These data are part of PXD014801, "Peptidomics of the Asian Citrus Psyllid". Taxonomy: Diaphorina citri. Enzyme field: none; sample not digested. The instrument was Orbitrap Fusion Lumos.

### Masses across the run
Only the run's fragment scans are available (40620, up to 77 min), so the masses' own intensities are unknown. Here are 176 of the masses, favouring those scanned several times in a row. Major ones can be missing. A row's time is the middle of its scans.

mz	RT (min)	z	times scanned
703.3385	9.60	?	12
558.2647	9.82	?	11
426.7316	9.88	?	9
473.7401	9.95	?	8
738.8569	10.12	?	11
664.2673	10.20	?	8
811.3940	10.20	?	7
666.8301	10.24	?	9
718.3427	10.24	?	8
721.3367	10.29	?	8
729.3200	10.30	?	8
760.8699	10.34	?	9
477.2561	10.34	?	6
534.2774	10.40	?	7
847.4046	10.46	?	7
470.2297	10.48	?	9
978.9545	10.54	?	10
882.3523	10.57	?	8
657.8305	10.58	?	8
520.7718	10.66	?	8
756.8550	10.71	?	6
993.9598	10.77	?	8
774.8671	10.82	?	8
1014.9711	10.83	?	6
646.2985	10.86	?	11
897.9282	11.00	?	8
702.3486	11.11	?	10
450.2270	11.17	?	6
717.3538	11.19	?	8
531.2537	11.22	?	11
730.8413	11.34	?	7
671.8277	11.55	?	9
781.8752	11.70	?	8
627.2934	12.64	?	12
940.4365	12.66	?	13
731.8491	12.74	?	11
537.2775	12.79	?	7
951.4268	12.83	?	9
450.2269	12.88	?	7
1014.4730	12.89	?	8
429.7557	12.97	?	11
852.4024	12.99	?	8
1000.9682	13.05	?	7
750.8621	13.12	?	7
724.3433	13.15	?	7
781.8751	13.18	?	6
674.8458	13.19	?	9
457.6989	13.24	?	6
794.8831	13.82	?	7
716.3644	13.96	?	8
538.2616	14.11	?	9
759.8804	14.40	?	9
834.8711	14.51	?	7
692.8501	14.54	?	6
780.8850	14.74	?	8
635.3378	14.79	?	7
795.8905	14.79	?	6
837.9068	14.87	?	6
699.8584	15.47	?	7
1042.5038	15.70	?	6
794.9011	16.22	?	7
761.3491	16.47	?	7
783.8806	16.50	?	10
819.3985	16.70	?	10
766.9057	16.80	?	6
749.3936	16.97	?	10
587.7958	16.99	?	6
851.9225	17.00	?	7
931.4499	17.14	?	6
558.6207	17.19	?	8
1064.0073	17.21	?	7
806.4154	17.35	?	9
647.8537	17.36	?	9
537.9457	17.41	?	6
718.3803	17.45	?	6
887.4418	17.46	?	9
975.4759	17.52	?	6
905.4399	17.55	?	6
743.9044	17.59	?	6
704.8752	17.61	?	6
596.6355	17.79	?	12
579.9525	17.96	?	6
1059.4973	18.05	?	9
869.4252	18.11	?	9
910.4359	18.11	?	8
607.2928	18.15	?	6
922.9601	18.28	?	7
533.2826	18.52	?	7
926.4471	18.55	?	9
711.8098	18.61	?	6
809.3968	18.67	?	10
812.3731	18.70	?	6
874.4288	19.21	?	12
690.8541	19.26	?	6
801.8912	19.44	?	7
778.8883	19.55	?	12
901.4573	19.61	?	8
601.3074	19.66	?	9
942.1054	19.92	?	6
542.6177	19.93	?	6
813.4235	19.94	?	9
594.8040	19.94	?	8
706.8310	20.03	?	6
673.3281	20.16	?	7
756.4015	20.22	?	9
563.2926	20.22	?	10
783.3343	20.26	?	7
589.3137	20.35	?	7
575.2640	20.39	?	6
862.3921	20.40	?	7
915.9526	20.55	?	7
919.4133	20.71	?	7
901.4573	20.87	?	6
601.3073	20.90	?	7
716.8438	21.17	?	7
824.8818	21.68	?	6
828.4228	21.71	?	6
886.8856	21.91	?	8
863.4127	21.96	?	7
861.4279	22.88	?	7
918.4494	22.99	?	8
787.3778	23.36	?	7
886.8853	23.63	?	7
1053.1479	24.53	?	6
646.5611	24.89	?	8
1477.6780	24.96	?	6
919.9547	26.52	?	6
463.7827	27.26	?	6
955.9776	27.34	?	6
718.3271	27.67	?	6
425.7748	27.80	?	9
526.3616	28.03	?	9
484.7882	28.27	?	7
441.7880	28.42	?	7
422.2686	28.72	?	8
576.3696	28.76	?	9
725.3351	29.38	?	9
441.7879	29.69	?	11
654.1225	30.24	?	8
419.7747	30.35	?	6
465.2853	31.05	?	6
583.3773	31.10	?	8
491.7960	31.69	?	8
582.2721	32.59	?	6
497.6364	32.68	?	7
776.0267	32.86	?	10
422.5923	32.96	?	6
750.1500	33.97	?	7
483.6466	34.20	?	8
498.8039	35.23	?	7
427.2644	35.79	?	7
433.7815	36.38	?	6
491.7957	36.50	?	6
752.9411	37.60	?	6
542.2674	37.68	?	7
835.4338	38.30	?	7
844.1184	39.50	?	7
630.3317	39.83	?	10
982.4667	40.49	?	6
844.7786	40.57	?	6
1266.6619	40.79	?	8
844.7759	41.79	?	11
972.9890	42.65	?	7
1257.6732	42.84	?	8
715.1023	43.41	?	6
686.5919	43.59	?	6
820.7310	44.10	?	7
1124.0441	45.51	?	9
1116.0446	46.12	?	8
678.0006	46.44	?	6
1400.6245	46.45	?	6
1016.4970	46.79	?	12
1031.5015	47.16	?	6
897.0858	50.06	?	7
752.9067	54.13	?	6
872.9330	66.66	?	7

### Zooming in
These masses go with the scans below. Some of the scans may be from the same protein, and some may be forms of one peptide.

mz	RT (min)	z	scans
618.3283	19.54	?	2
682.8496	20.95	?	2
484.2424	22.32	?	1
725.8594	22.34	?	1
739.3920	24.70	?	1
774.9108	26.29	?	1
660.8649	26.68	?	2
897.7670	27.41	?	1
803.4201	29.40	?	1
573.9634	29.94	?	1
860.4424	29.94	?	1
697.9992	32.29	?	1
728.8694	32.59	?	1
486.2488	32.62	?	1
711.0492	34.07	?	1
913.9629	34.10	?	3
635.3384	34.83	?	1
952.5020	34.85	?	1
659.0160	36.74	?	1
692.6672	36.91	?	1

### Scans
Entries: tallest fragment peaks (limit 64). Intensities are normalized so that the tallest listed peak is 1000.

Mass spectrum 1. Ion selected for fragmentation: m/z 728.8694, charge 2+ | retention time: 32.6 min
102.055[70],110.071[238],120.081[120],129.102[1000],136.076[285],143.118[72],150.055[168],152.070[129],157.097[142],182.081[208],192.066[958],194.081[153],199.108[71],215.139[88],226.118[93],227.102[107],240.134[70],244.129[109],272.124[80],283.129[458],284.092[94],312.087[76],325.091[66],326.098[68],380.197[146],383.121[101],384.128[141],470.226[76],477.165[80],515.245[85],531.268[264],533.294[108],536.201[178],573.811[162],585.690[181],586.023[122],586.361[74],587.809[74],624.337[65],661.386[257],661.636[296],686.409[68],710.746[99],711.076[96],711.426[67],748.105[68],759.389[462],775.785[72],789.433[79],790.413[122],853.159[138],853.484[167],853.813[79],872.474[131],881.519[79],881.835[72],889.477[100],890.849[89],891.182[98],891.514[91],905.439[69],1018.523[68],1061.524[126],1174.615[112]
Fragment assignments: y1 = 182.081 | y2 = 283.129 | b2 = 157.097 | b3 = 272.124 | b5 = 515.245 | b7 = 790.413 | b8 = 889.477 | b10 = 1061.524 | b10^2 = 531.268 | b11 = 1174.615 | b11^2 = 587.809 | a2 = 129.102 | a3 = 244.129 | F immonium = 120.081 | Y immonium = 136.076
Putative peptide: GVDKDKFVGDITY
Conf.: 99%

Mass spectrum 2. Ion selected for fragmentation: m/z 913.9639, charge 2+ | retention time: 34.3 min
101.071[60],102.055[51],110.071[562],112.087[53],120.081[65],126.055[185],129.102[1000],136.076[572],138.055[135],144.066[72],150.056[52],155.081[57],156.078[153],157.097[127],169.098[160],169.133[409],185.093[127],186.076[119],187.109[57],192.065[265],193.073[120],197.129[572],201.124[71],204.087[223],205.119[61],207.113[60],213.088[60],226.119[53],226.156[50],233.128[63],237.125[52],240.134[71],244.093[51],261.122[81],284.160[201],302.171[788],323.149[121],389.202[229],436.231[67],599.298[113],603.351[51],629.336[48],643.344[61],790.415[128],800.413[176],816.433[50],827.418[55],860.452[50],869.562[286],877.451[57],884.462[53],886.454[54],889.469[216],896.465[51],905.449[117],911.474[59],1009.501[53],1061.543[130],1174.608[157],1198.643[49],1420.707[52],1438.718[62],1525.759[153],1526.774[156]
Against scan 1, the neutral mass is about 370.19 Da heavier. Shared peaks include scan 1's b2, b7, b8, b10 and b11.
Fragment assignments: y2 = 205.119 | y3 = 302.171 | y4 = 389.202 | b2 = 157.097 | b6 = 643.344 | b7 = 790.415 | b8 = 889.469 | b10 = 1061.543 | b11 = 1174.608 | b13 = 1438.718 | b14 = 1525.759 | y2-H2O = 187.109 | y3-H2O = 284.160 | y15-NH3^2 = 827.418 | b8-H2O^2 = 436.231 | b12-H2O^2 = 629.336 | b13-H2O = 1420.707 | a2 = 129.102 | p-NH3^2 = 905.449 | PV-CO internal = 169.133 | SP internal = 185.093 | PV internal = 197.129 | F immonium = 120.081 | Y immonium = 136.076 | b14 M+1 = 1526.774
Putative peptide: GVDKDKFVGDITYSPVS
Conf.: 99%

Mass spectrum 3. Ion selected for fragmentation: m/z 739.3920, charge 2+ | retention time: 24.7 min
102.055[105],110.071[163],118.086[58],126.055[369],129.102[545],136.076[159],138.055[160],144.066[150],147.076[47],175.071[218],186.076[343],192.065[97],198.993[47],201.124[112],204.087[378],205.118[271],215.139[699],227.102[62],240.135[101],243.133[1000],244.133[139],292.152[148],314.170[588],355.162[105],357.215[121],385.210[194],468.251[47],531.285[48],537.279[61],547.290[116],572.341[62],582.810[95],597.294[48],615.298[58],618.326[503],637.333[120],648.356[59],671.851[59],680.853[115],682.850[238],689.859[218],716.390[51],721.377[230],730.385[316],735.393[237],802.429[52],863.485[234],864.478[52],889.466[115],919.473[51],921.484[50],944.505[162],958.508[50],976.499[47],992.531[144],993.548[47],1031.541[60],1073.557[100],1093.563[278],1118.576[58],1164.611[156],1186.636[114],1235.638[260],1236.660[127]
Fragment assignments: y1 = 118.086 | y2 = 205.118 | y3 = 292.152 | y6 = 648.356 | y7 = 735.393 | y8 = 863.485 | y9 = 992.531 | y10 = 1093.563 | y10^2 = 547.290 | y11 = 1164.611 | y11^2 = 582.810 | y12 = 1235.638 | y12^2 = 618.326 | y13^2 = 682.850 | b2 = 243.133 | b3 = 314.170 | b4 = 385.210 | b6 = 615.298 | b9 = 958.508 | b10 = 1073.557 | b10^2 = 537.279 | b11 = 1186.636 | b12^2 = 637.333 | b13^2 = 680.853 | b5-H2O = 468.251 | b6-H2O = 597.294 | b13-H2O^2 = 671.851 | a2 = 215.139 | a4 = 357.215 | p-H2O^2 = 730.385 | SS-CO internal = 147.076 | SS internal = 175.071 | LS internal = 201.124 | E immonium = 102.055
Putative peptide: LEAATEKSKDLSSV
Conf.: 99%

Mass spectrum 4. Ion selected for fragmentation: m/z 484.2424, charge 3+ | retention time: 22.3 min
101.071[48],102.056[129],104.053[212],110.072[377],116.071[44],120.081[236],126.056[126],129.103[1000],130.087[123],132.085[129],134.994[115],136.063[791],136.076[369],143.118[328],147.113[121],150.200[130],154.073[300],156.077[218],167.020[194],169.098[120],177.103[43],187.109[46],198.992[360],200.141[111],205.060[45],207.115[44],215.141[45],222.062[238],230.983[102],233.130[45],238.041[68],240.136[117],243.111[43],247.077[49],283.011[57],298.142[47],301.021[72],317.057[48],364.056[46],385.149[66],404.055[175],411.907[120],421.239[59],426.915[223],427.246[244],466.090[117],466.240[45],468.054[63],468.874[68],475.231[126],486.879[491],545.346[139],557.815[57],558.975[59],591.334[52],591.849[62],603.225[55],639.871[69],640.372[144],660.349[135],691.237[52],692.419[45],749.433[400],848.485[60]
Fragment assignments: y1 = 147.113 | y5 = 545.346 | y6 = 692.419 | y7 = 749.433 | y8 = 848.485 | y12^2 = 660.349 | b2 = 247.077 | b5 = 603.225 | y1-H2O = 129.103 | y1-NH3 = 130.087 | Q immonium = 101.071 | M immonium = 104.053 | F immonium = 120.081
Putative peptide: MDNNQVGFAQAKK
Conf.: 99%

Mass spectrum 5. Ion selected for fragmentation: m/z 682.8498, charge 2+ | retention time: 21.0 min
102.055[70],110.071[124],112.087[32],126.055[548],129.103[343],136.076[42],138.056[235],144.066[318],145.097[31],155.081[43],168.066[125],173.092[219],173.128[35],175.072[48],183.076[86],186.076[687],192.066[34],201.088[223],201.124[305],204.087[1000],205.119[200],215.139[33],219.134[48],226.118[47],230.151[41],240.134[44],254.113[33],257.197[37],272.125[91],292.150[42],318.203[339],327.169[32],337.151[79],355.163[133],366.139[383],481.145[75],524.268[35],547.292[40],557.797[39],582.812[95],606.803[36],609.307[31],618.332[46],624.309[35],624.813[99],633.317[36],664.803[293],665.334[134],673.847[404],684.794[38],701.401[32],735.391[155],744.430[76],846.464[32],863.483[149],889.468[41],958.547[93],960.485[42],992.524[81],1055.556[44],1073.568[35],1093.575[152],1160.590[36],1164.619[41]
Against scan 3, the neutral mass is about 113.08 Da lighter. The peaks in common include that scan's y7, y8, y9, y10, y10^2, y11, y11^2 and y12^2. Shifted by that mass, divided by the ion's charge: that scan's b3 to 201.088 (b2 here), b4 to 272.125 (b3 here), b11 to 1073.568 (b10 here), b13^2 to 624.309 (b12^2 here).
Fragment assignments: y2 = 205.119 | y3 = 292.150 | y7 = 735.391 | y8 = 863.483 | y9 = 992.524 | y10 = 1093.575 | y10^2 = 547.292 | y11 = 1164.619 | y11^2 = 582.812 | y12^2 = 618.332 | b2 = 201.088 | b3 = 272.125 | b10 = 1073.568 | b11 = 1160.590 | b12^2 = 624.309 | y8-NH3 = 846.464 | b2-H2O = 183.076 | b3-H2O = 254.113 | b4-H2O = 355.163 | b10-H2O = 1055.556 | a1 = 102.055 | a2 = 173.092 | p-H2O^2 = 673.847
Putative peptide: EAATEKSKDLSSV
Conf.: 99%

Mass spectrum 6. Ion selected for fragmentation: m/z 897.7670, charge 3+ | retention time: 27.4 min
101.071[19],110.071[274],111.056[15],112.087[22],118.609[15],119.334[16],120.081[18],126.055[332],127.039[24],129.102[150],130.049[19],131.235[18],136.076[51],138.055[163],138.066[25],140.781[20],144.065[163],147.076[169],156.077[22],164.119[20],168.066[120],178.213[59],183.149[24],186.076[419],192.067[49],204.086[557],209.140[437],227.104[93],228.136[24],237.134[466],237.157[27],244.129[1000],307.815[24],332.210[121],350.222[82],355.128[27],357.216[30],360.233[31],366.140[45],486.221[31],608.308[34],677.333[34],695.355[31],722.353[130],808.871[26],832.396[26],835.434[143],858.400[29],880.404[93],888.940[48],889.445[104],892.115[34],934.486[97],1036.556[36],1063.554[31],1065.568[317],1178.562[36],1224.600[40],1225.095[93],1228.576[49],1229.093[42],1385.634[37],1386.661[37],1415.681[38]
Fragment assignments: y1 = 147.076 | y2 = 244.129 | y3 = 357.216 | b2 = 237.134 | b3 = 350.222 | b5 = 608.308 | b6 = 722.353 | b7 = 835.434 | b8 = 934.486 | b9 = 1063.554 | b10 = 1178.562 | b21^2 = 1224.600 | y1-NH3 = 130.049 | y2-NH3 = 227.104 | b3-H2O = 332.210 | a2 = 209.140 | NI internal = 228.136 | IEEN internal = 486.221 | Q immonium = 101.071 | H immonium = 110.071 | b21^2 M+1 = 1225.095
Putative peptide: HVIEENIVEDQGEKENNKDNLPQ
Conf.: 99%

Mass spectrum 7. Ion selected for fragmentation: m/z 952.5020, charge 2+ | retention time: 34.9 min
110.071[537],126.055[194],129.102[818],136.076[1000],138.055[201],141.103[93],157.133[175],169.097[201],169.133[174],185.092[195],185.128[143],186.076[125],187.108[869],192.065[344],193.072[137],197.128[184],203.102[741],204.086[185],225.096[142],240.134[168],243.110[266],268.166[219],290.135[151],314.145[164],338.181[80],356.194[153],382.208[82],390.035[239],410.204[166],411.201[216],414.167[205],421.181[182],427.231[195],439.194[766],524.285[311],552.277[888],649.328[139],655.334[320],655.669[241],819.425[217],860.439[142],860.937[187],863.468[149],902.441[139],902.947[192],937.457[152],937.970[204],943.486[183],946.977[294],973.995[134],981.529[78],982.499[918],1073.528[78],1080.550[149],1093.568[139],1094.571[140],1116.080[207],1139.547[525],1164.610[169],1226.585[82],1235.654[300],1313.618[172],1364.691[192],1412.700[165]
Against scan 3, this peptide measures about 426.22 Da heavier. Recurring here: that scan's y8, y10, y11 and y12.
Fragment assignments: y8 = 863.468 | y10 = 1093.568 | y11 = 1164.610 | y12 = 1235.654 | y13 = 1364.691 | y17^2 = 860.439 | b2 = 185.128 | b4 = 356.194 | b5 = 427.231 | y2-H2O = 187.108 | b4-H2O = 338.181 | b5-NH3 = 410.204 | a2 = 157.133 | p-H2O^2 = 943.486 | y17^2 M+1 = 860.937 | y10 M+1 = 1094.571
Putative peptide: AINGALEAATEKSKDLSSV
Conf.: 90%

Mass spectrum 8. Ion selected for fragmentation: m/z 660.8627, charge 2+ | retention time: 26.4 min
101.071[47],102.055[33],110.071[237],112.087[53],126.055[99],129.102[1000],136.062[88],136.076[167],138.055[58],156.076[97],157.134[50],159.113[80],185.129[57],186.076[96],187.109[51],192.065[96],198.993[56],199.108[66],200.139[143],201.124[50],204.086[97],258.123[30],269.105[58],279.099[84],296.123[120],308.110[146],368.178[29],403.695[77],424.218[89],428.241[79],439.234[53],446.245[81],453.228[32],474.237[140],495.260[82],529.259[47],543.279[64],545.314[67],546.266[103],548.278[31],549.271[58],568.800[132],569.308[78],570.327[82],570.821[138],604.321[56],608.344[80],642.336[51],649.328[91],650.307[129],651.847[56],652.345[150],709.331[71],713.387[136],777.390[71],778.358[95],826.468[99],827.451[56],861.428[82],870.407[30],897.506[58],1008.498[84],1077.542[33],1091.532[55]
Fragment assignments: y2 = 296.123 | y3 = 424.218 | y4 = 495.260 | y5 = 608.344 | y9 = 1008.498 | y10^2 = 568.800 | y11^2 = 604.321 | b2 = 185.129 | b5 = 543.279 | b7 = 713.387 | b8 = 826.468 | b9 = 897.506 | b11^2 = 570.327 | y2-NH3 = 279.099 | a2 = 157.134 | p-H2O^2 = 651.847 | p-NH3^2 = 652.345 | Y immonium = 136.076
Putative peptide: LAKDDGIIAKNY
Conf.: 99%

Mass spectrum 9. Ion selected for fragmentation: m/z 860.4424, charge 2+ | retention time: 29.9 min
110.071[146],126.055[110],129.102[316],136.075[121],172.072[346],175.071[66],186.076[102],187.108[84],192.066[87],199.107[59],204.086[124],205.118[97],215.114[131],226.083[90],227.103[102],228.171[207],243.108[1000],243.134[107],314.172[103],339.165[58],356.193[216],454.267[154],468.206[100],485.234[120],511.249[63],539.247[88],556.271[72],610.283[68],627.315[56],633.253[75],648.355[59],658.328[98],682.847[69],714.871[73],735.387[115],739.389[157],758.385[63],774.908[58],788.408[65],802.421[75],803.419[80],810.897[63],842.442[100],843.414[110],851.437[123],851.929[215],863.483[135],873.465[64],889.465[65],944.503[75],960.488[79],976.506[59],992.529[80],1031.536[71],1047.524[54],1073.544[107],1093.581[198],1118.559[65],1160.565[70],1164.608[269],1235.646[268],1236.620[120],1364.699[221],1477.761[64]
Against scan 7, the neutral mass is about 184.12 Da lighter. Shared peaks include that scan's y8, y10, y11, y12 and y13. Shifted by that mass: that scan's b4 to 172.072 (b2 here), b5 to 243.108 (b3 here).
Fragment assignments: y2 = 205.118 | y6 = 648.355 | y7 = 735.387 | y8 = 863.483 | y9 = 992.529 | y10 = 1093.581 | y11 = 1164.608 | y12 = 1235.646 | y13 = 1364.699 | y13^2 = 682.847 | y14 = 1477.761 | y14^2 = 739.389 | y15^2 = 774.908 | y16^2 = 803.419 | b2 = 172.072 | b3 = 243.108 | b4 = 356.193 | b5 = 485.234 | b6 = 556.271 | b7 = 627.315 | b13^2 = 658.328 | b14^2 = 714.871 | b15^2 = 758.385 | y2-H2O = 187.108 | b3-NH3 = 226.083 | b4-NH3 = 339.165 | b5-NH3 = 468.206 | b6-NH3 = 539.247 | b7-NH3 = 610.283 | a3 = 215.114 | p-H2O^2 = 851.437 | p-NH3^2 = 851.929 | SS internal = 175.071 | LE internal = 243.134 | ALE internal = 314.172
Putative peptide: NGALEAATEKSKDLSSV
Conf.: 99%

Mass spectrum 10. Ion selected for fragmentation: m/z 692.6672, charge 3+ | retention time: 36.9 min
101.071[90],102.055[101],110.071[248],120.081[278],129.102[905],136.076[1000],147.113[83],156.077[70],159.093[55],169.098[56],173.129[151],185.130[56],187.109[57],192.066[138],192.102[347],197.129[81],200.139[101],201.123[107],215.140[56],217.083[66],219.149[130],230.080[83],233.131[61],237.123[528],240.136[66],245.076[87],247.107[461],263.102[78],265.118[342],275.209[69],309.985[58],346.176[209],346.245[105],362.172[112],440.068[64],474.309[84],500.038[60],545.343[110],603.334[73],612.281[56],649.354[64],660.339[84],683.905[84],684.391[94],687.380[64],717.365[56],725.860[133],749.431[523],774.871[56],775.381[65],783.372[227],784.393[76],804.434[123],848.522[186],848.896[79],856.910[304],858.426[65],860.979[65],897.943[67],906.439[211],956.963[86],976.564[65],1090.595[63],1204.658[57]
Relative to scan 4, this peptide measures about 625.27 Da heavier. The peaks in common include scan 4's y1, y5, y7 and y12^2.
Fragment assignments: y1 = 147.113 | y2 = 275.209 | y3 = 346.245 | y4 = 474.309 | y5 = 545.343 | y7 = 749.431 | y9 = 976.564 | y10 = 1090.595 | y11 = 1204.658 | y12^2 = 660.339 | y13^2 = 725.860 | y14^2 = 783.372 | y15^2 = 856.910 | y16^2 = 906.439 | y17^2 = 956.963 | b2 = 265.118 | y1-H2O = 129.102 | y14-NH3^2 = 774.871 | y16-NH3^2 = 897.943 | b2-H2O = 247.107 | b3-H2O = 346.176 | a2 = 237.123 | TV-CO internal = 173.129 | AK internal = 200.139 | TV internal = 201.123 | DN internal = 230.080 | FD internal = 263.102 | VFD internal = 362.172 | Q immonium = 101.071 | F immonium = 120.081 | Y immonium = 136.076
Putative peptide: YTVFDMDNNQVGFAQAKK
Conf.: 99%

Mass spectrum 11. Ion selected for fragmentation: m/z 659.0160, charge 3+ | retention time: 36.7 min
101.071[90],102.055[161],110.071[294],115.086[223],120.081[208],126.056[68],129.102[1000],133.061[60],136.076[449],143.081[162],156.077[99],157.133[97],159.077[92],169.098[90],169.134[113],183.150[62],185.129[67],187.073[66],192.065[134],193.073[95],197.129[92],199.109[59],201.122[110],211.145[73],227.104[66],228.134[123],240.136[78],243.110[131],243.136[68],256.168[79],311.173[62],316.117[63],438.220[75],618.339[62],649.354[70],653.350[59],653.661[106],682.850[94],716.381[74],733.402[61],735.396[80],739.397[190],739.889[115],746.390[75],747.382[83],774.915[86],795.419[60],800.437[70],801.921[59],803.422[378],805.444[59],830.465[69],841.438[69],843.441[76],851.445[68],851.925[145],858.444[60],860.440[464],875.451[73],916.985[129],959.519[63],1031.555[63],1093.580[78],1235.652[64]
Relative to scan 7, the neutral mass is about 71.04 Da heavier. Recurring here: that scan's y10, y12 and y17^2. Moved by the same mass: scan 7's b2 to 256.168 (b3 here).
Fragment assignments: y7 = 735.396 | y10 = 1093.580 | y12 = 1235.652 | y12^2 = 618.339 | y13^2 = 682.850 | y14^2 = 739.397 | y15^2 = 774.915 | y16^2 = 803.422 | y17^2 = 860.440 | y18^2 = 916.985 | b2 = 143.081 | b3 = 256.168 | y17-H2O^2 = 851.445 | y17-NH3^2 = 851.925 | a2 = 115.086 | p-NH3^3 = 653.350 | NGA internal = 243.110 | E immonium = 102.055
Putative peptide: AAINGALEAATEKSKDLSSV
Conf.: 90%

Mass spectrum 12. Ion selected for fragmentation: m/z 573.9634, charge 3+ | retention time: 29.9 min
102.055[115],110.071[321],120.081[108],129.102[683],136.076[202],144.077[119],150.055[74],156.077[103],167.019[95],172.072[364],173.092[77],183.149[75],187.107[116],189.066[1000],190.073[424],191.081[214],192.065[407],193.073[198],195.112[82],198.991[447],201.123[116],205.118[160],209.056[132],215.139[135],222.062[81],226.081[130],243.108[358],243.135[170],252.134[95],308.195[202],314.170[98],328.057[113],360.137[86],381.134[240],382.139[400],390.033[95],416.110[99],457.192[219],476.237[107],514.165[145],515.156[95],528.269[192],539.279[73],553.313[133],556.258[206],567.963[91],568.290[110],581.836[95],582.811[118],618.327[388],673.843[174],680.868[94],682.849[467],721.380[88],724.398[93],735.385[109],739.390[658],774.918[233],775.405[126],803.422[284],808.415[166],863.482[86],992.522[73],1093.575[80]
The same neutral mass as scan 9, at another charge and at about the same time. The peaks in common include scan 9's y2, y7, y8, y9, y10, y13^2, y14^2 and y16^2.
Fragment assignments: y2 = 205.118 | y7 = 735.385 | y8 = 863.482 | y9 = 992.522 | y10 = 1093.575 | y11^2 = 582.811 | y12^2 = 618.327 | y13^2 = 682.849 | y14^2 = 739.390 | y16^2 = 803.422 | b2 = 172.072 | b3 = 243.108 | y2-H2O = 187.107 | y13-H2O^2 = 673.843 | b3-NH3 = 226.081 | a2 = 144.077 | p-H2O^3 = 567.963 | p-NH3^3 = 568.290 | ALE internal = 314.170 | E immonium = 102.055
Putative peptide: NGALEAATEKSKDLSSV
Conf.: 99%

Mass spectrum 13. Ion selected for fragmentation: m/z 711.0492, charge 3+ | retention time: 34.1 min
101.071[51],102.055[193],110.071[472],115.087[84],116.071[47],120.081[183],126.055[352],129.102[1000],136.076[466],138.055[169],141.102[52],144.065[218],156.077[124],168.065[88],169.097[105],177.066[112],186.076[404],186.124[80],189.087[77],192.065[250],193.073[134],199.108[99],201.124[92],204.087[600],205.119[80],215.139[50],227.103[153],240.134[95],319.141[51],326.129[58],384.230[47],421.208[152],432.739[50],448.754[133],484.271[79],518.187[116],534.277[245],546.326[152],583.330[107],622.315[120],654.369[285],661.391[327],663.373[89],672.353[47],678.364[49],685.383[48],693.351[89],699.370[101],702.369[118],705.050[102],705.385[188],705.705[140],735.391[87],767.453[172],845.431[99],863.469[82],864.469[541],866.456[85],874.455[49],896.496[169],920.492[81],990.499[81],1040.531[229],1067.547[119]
Against scan 9, the neutral mass is about 411.26 Da heavier. Recurring here: that scan's y2 and y7. Moved by the same mass, divided by the ion's charge: that scan's b2 to 583.330 (b6 here), b3 to 654.369 (b7 here), b4 to 767.453 (b8 here), b5 to 896.496 (b9 here), b14^2 to 920.492 (b18^2 here).
Fragment assignments: y2 = 205.119 | y7 = 735.391 | b6 = 583.330 | b7 = 654.369 | b8 = 767.453 | b8^2 = 384.230 | b9 = 896.496 | b9^2 = 448.754 | b10^2 = 484.271 | b18^2 = 920.492 | p-H2O^3 = 705.050 | p-NH3^3 = 705.385 | E immonium = 102.055
Putative peptide: RAAINGALEAATEKSKDLSSV
Conf.: 90%

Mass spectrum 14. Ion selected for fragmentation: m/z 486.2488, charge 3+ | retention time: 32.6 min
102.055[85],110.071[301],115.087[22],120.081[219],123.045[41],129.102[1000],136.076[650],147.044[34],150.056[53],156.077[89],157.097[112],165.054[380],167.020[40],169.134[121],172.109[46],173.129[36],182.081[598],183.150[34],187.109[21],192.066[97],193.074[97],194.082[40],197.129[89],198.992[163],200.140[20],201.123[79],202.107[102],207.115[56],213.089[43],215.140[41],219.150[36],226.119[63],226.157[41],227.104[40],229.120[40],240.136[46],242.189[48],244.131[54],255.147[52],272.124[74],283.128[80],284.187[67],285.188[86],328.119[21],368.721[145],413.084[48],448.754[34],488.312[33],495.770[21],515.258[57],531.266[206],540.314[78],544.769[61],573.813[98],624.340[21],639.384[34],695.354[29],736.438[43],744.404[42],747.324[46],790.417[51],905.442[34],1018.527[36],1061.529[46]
Same neutral mass as scan 1, in a different charge state and at about the same time. Shared peaks include scan 1's b2, b3, b10, b10^2, y1 and y2.
Fragment assignments: y1 = 182.081 | y2 = 283.128 | b2 = 157.097 | b3 = 272.124 | b10 = 1061.529 | b10^2 = 531.266 | a2 = 129.102 | a3 = 244.131 | IT-H2O internal = 197.129 | DI-CO internal = 201.123 | IT internal = 215.140 | DI internal = 229.120 | F immonium = 120.081 | Y immonium = 136.076
Putative peptide: GVDKDKFVGDITY
Conf.: 99%

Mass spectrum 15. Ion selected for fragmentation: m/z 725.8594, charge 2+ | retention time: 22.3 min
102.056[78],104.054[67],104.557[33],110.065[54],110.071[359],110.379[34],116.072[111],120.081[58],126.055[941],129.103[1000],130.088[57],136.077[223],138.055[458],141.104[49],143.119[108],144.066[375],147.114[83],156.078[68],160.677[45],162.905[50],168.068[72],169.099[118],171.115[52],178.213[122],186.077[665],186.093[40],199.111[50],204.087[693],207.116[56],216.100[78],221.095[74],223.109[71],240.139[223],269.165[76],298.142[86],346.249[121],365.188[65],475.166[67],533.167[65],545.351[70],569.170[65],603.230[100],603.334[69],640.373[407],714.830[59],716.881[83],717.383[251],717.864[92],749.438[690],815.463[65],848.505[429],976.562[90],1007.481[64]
Same neutral mass as scan 4, at another charge and at about the same time. Recurring here: that scan's b5, y1, y5, y7 and y8.
Fragment assignments: y1 = 147.114 | y3 = 346.249 | y5 = 545.351 | y7 = 749.438 | y8 = 848.505 | y9 = 976.562 | b4 = 475.166 | b5 = 603.230 | y1-H2O = 129.103 | y1-NH3 = 130.088 | M immonium = 104.054 | F immonium = 120.081
Putative peptide: MDNNQVGFAQAKK
Conf.: 98%

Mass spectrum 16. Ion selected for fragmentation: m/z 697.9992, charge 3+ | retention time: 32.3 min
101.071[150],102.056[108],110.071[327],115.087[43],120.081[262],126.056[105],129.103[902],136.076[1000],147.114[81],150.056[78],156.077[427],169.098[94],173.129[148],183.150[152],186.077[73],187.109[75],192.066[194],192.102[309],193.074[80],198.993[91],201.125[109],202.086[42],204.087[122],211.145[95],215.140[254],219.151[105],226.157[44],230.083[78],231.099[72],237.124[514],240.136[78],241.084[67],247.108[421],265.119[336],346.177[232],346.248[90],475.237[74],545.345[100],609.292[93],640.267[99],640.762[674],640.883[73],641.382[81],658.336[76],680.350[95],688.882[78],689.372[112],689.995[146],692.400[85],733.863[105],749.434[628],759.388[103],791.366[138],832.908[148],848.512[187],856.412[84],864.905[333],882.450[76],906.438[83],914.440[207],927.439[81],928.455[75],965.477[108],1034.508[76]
Compared with scan 10, this peptide measures about 16.00 Da heavier. The peaks in common include scan 10's b2, y1, y3, y5 and y7. Moved by the same mass, divided by the ion's charge: that scan's y13^2 to 733.863, y14^2 to 791.366, y15^2 to 864.905, y16^2 to 914.440.
Fragment assignments: y1 = 147.114 | y3 = 346.248 | y5 = 545.345 | y6 = 692.400 | y7 = 749.434 | y8 = 848.512 | y13^2 = 733.863 | y14^2 = 791.366 | y15^2 = 864.905 | y16^2 = 914.440 | b2 = 265.119 | y1-H2O = 129.103 | y15-CH4SO^2 = 832.908 | y15-NH3^2 = 856.412 | b2-H2O = 247.108 | b3-H2O = 346.177 | a2 = 237.124 | TV-CO internal = 173.129 | TV internal = 201.125 | Q immonium = 101.071 | F immonium = 120.081 | Y immonium = 136.076
Putative peptide: YTVFDM(+15.99)DNNQVGFAQAKK
Conf.: 99%

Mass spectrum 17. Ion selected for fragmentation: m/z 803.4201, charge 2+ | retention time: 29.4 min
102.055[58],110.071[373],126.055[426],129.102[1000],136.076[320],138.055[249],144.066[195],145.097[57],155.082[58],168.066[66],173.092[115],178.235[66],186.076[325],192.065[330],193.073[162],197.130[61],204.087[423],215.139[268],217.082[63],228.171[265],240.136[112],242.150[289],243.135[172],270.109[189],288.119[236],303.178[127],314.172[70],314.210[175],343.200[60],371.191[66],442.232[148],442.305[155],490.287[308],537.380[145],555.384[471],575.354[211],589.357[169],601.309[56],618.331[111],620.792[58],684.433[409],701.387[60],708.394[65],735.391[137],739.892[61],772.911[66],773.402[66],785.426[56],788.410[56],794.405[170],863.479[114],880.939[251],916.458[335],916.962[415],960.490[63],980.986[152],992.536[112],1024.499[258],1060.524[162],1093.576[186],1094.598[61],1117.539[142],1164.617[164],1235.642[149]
Against scan 12, the neutral mass is about 114.04 Da lighter. The peaks in common include that scan's y7, y8, y9, y10 and y12^2.
Fragment assignments: y7 = 735.391 | y8 = 863.479 | y9 = 992.536 | y10 = 1093.576 | y11 = 1164.617 | y12 = 1235.642 | y12^2 = 618.331 | b3 = 242.150 | b4 = 371.191 | b5 = 442.232 | b12^2 = 601.309 | a4 = 343.200 | E immonium = 102.055
Putative peptide: GALEAATEKSKDLSSV
Conf.: 90%

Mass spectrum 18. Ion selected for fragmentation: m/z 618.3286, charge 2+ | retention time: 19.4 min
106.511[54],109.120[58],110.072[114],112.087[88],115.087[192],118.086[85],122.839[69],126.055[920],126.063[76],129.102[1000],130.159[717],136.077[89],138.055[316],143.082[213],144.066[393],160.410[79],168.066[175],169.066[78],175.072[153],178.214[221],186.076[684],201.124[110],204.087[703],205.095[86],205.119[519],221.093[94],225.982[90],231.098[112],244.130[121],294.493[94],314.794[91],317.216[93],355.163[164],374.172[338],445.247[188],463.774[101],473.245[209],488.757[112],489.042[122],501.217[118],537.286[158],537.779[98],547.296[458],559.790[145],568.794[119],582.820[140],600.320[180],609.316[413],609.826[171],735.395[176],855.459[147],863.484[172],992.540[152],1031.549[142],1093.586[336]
Against scan 5, this peptide measures about 129.04 Da lighter. Shared peaks include scan 5's y2, y7, y8, y9, y10, y10^2 and y11^2. Moved by the same mass, divided by the ion's charge: that scan's b3 to 143.082 (b2 here), b11 to 1031.549 (b10 here), b12^2 to 559.790 (b11^2 here).
Fragment assignments: y1 = 118.086 | y2 = 205.119 | y7 = 735.395 | y8 = 863.484 | y9 = 992.540 | y10 = 1093.586 | y10^2 = 547.296 | y11^2 = 582.820 | b2 = 143.082 | b3 = 244.130 | b10 = 1031.549 | b11^2 = 559.790 | b4-H2O = 355.163 | a2 = 115.087 | p-H2O^2 = 609.316 | p-NH3^2 = 609.826
Putative peptide: AATEKSKDLSSV
Conf.: 98%

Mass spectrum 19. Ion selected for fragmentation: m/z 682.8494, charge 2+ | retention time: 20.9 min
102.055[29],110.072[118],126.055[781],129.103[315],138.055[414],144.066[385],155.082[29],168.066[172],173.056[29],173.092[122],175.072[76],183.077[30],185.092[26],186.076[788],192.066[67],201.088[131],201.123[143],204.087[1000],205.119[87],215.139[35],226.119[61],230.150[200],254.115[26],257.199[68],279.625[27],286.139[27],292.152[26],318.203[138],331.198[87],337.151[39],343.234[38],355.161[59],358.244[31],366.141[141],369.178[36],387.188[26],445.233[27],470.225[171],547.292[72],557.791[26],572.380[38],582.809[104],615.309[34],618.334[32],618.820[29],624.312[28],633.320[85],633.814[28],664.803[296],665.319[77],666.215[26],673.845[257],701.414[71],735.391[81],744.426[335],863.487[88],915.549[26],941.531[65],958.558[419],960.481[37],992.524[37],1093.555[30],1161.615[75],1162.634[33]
The same precursor as scan 5 and at about the same time. Recurring here: that scan's y2, y3, y7, y8, y9, y10^2, y11^2 and y12^2.
Fragment assignments: y2 = 205.119 | y3 = 292.152 | y7 = 735.391 | y8 = 863.487 | y9 = 992.524 | y10^2 = 547.292 | y11^2 = 582.809 | y12^2 = 618.334 | b2 = 201.088 | b12^2 = 624.312 | b2-H2O = 183.077 | b3-H2O = 254.115 | b4-H2O = 355.161 | b12-H2O^2 = 615.309 | a1 = 102.055 | a2 = 173.092 | p-H2O^2 = 673.845
Putative peptide: EAATEKSKDLSSV
Conf.: 99%

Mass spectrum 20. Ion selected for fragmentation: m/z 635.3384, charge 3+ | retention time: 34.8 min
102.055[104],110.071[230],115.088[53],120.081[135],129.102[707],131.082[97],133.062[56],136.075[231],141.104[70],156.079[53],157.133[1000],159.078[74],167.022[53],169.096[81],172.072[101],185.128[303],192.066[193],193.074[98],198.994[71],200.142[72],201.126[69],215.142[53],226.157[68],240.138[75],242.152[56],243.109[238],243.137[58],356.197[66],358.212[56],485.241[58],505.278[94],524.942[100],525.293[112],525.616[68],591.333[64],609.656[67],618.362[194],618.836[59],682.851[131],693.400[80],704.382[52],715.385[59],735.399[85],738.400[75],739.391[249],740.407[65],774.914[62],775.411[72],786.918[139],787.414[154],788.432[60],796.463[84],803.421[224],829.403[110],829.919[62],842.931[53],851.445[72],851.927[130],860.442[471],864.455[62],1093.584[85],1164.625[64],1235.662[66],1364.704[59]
The same neutral mass as scan 7, at another charge and at about the same time. The peaks in common include scan 7's b2, b4, y10, y11, y12, y13 and y17^2.
Fragment assignments: y7 = 735.399 | y10 = 1093.584 | y11 = 1164.625 | y12 = 1235.662 | y13 = 1364.704 | y13^2 = 682.851 | y14^2 = 739.391 | y15^2 = 774.914 | y16^2 = 803.421 | y17^2 = 860.442 | b2 = 185.128 | b4 = 356.197 | b8 = 740.407 | y17-H2O^2 = 851.445 | y17-NH3^2 = 851.927 | a2 = 157.133 | GAL internal = 242.152 | NGA internal = 243.109 | E immonium = 102.055 | y15^2 M+1 = 775.411
Putative peptide: AINGALEAATEKSKDLSSV
Conf.: 99%

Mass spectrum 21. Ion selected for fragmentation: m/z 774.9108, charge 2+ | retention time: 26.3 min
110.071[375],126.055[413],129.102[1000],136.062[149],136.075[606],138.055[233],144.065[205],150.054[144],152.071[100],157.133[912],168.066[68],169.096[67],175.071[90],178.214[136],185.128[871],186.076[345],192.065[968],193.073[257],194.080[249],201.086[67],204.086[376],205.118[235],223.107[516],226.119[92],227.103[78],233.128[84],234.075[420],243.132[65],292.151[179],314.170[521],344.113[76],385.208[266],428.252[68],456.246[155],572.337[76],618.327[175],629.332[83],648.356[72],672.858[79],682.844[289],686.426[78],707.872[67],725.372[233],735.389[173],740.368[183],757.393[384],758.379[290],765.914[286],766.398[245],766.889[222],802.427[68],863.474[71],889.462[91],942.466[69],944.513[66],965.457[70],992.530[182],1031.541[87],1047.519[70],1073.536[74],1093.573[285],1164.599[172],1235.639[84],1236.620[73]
Relative to scan 17, the neutral mass is about 57.02 Da lighter. Recurring here: that scan's y7, y8, y9, y10, y11, y12 and y12^2. Shifted by that mass: scan 17's b3 to 185.128 (b2 here), b4 to 314.170 (b3 here), b5 to 385.208 (b4 here).
Fragment assignments: y2 = 205.118 | y3 = 292.151 | y6 = 648.356 | y7 = 735.389 | y8 = 863.474 | y9 = 992.530 | y10 = 1093.573 | y11 = 1164.599 | y12 = 1235.639 | y12^2 = 618.327 | y13^2 = 682.844 | b2 = 185.128 | b3 = 314.170 | b4 = 385.208 | b5 = 456.246 | b12^2 = 629.332 | b13^2 = 672.858 | a2 = 157.133 | a5 = 428.252 | p-H2O^2 = 765.914 | p-NH3^2 = 766.398
Putative peptide: ALEAATEKSKDLSSV
Conf.: 99%

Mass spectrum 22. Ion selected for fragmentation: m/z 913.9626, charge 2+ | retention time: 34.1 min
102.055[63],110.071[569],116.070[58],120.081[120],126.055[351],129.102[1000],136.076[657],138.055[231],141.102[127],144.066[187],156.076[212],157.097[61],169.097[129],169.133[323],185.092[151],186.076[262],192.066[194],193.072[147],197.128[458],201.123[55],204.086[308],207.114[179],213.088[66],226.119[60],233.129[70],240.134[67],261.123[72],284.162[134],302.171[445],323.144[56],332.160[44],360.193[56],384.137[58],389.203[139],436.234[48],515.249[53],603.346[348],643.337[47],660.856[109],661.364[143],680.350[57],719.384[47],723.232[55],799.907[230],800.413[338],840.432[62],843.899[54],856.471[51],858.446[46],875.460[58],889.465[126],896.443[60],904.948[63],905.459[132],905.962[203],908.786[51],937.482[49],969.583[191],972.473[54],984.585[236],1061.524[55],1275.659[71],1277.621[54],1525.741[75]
Same precursor as scan 2 and at about the same time. The peaks in common include scan 2's b2, b6, b8, b10, b14, y3 and y4.
Fragment assignments: y3 = 302.171 | y4 = 389.203 | b2 = 157.097 | b5 = 515.249 | b6 = 643.337 | b8 = 889.465 | b10 = 1061.524 | b12 = 1275.659 | b14 = 1525.741 | y3-H2O = 284.162 | b8-H2O^2 = 436.234 | a2 = 129.102 | p-H2O^2 = 904.948 | p-NH3^2 = 905.459 | F immonium = 120.081 | Y immonium = 136.076 | p-NH3^2 M+1 = 905.962
Putative peptide: GVDKDKFVGDITYSPVS
Conf.: 99%

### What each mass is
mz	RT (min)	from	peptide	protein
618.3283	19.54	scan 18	AATEKSKDLSSV	Pyrroline-5-carboxylate reductase (A0A1S3DKT3)
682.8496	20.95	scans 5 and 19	EAATEKSKDLSSV	Pyrroline-5-carboxylate reductase (A0A1S3DKT3)
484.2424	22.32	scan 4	MDNNQVGFAQAKK	Lysosomal aspartic protease-like (A0A3Q0IQP8)
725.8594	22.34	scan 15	MDNNQVGFAQAKK	Lysosomal aspartic protease-like (A0A3Q0IQP8)
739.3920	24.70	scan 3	LEAATEKSKDLSSV	Pyrroline-5-carboxylate reductase (A0A1S3DKT3)
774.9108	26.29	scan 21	ALEAATEKSKDLSSV	Pyrroline-5-carboxylate reductase (A0A1S3DKT3)
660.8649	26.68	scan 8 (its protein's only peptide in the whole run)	LAKDDGIIAKNY	40S ribosomal protein S21 (Q0PXU5) (rests on one peptide)
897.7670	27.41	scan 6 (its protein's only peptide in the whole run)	HVIEENIVEDQGEKENNKDNLPQ	Uncharacterized protein PFB0145c-like (A0A3Q0J3L7) (rests on one peptide)
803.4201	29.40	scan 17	GALEAATEKSKDLSSV	Pyrroline-5-carboxylate reductase (A0A1S3DKT3)
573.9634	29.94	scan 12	NGALEAATEKSKDLSSV	Pyrroline-5-carboxylate reductase (A0A1S3DKT3)
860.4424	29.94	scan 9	NGALEAATEKSKDLSSV	Pyrroline-5-carboxylate reductase (A0A1S3DKT3)
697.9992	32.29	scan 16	YTVFDM(+15.99)DNNQVGFAQAKK	Lysosomal aspartic protease-like (A0A3Q0IQP8)
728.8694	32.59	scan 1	GVDKDKFVGDITY	Lysosomal aspartic protease-like (A0A3Q0IQP8)
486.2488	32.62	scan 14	GVDKDKFVGDITY	Lysosomal aspartic protease-like (A0A3Q0IQP8)
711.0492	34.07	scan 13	RAAINGALEAATEKSKDLSSV	Pyrroline-5-carboxylate reductase (A0A1S3DKT3)
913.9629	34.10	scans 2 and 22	GVDKDKFVGDITYSPVS	Lysosomal aspartic protease-like (A0A3Q0IQP8)
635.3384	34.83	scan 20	AINGALEAATEKSKDLSSV	Pyrroline-5-carboxylate reductase (A0A1S3DKT3)
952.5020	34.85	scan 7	AINGALEAATEKSKDLSSV	Pyrroline-5-carboxylate reductase (A0A1S3DKT3)
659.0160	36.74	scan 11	AAINGALEAATEKSKDLSSV	Pyrroline-5-carboxylate reductase (A0A1S3DKT3)
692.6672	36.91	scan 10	YTVFDMDNNQVGFAQAKK	Lysosomal aspartic protease-like (A0A3Q0IQP8)

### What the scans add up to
- Scans 1, 2, 4, 10, 14, 15, 16 and 22: 4 peptides of Lysosomal aspartic protease-like (LOC103508123, A0A3Q0IQP8). These scans cover residues 31-47 and 174-191 of its 191 residues.
- Scans 3, 5, 7, 9, 11, 12, 13, 17, 18, 19, 20 and 21: 9 peptides of Pyrroline-5-carboxylate reductase (LOC103520577, A0A1S3DKT3). These scans cover residues 79-99 of its 99 residues.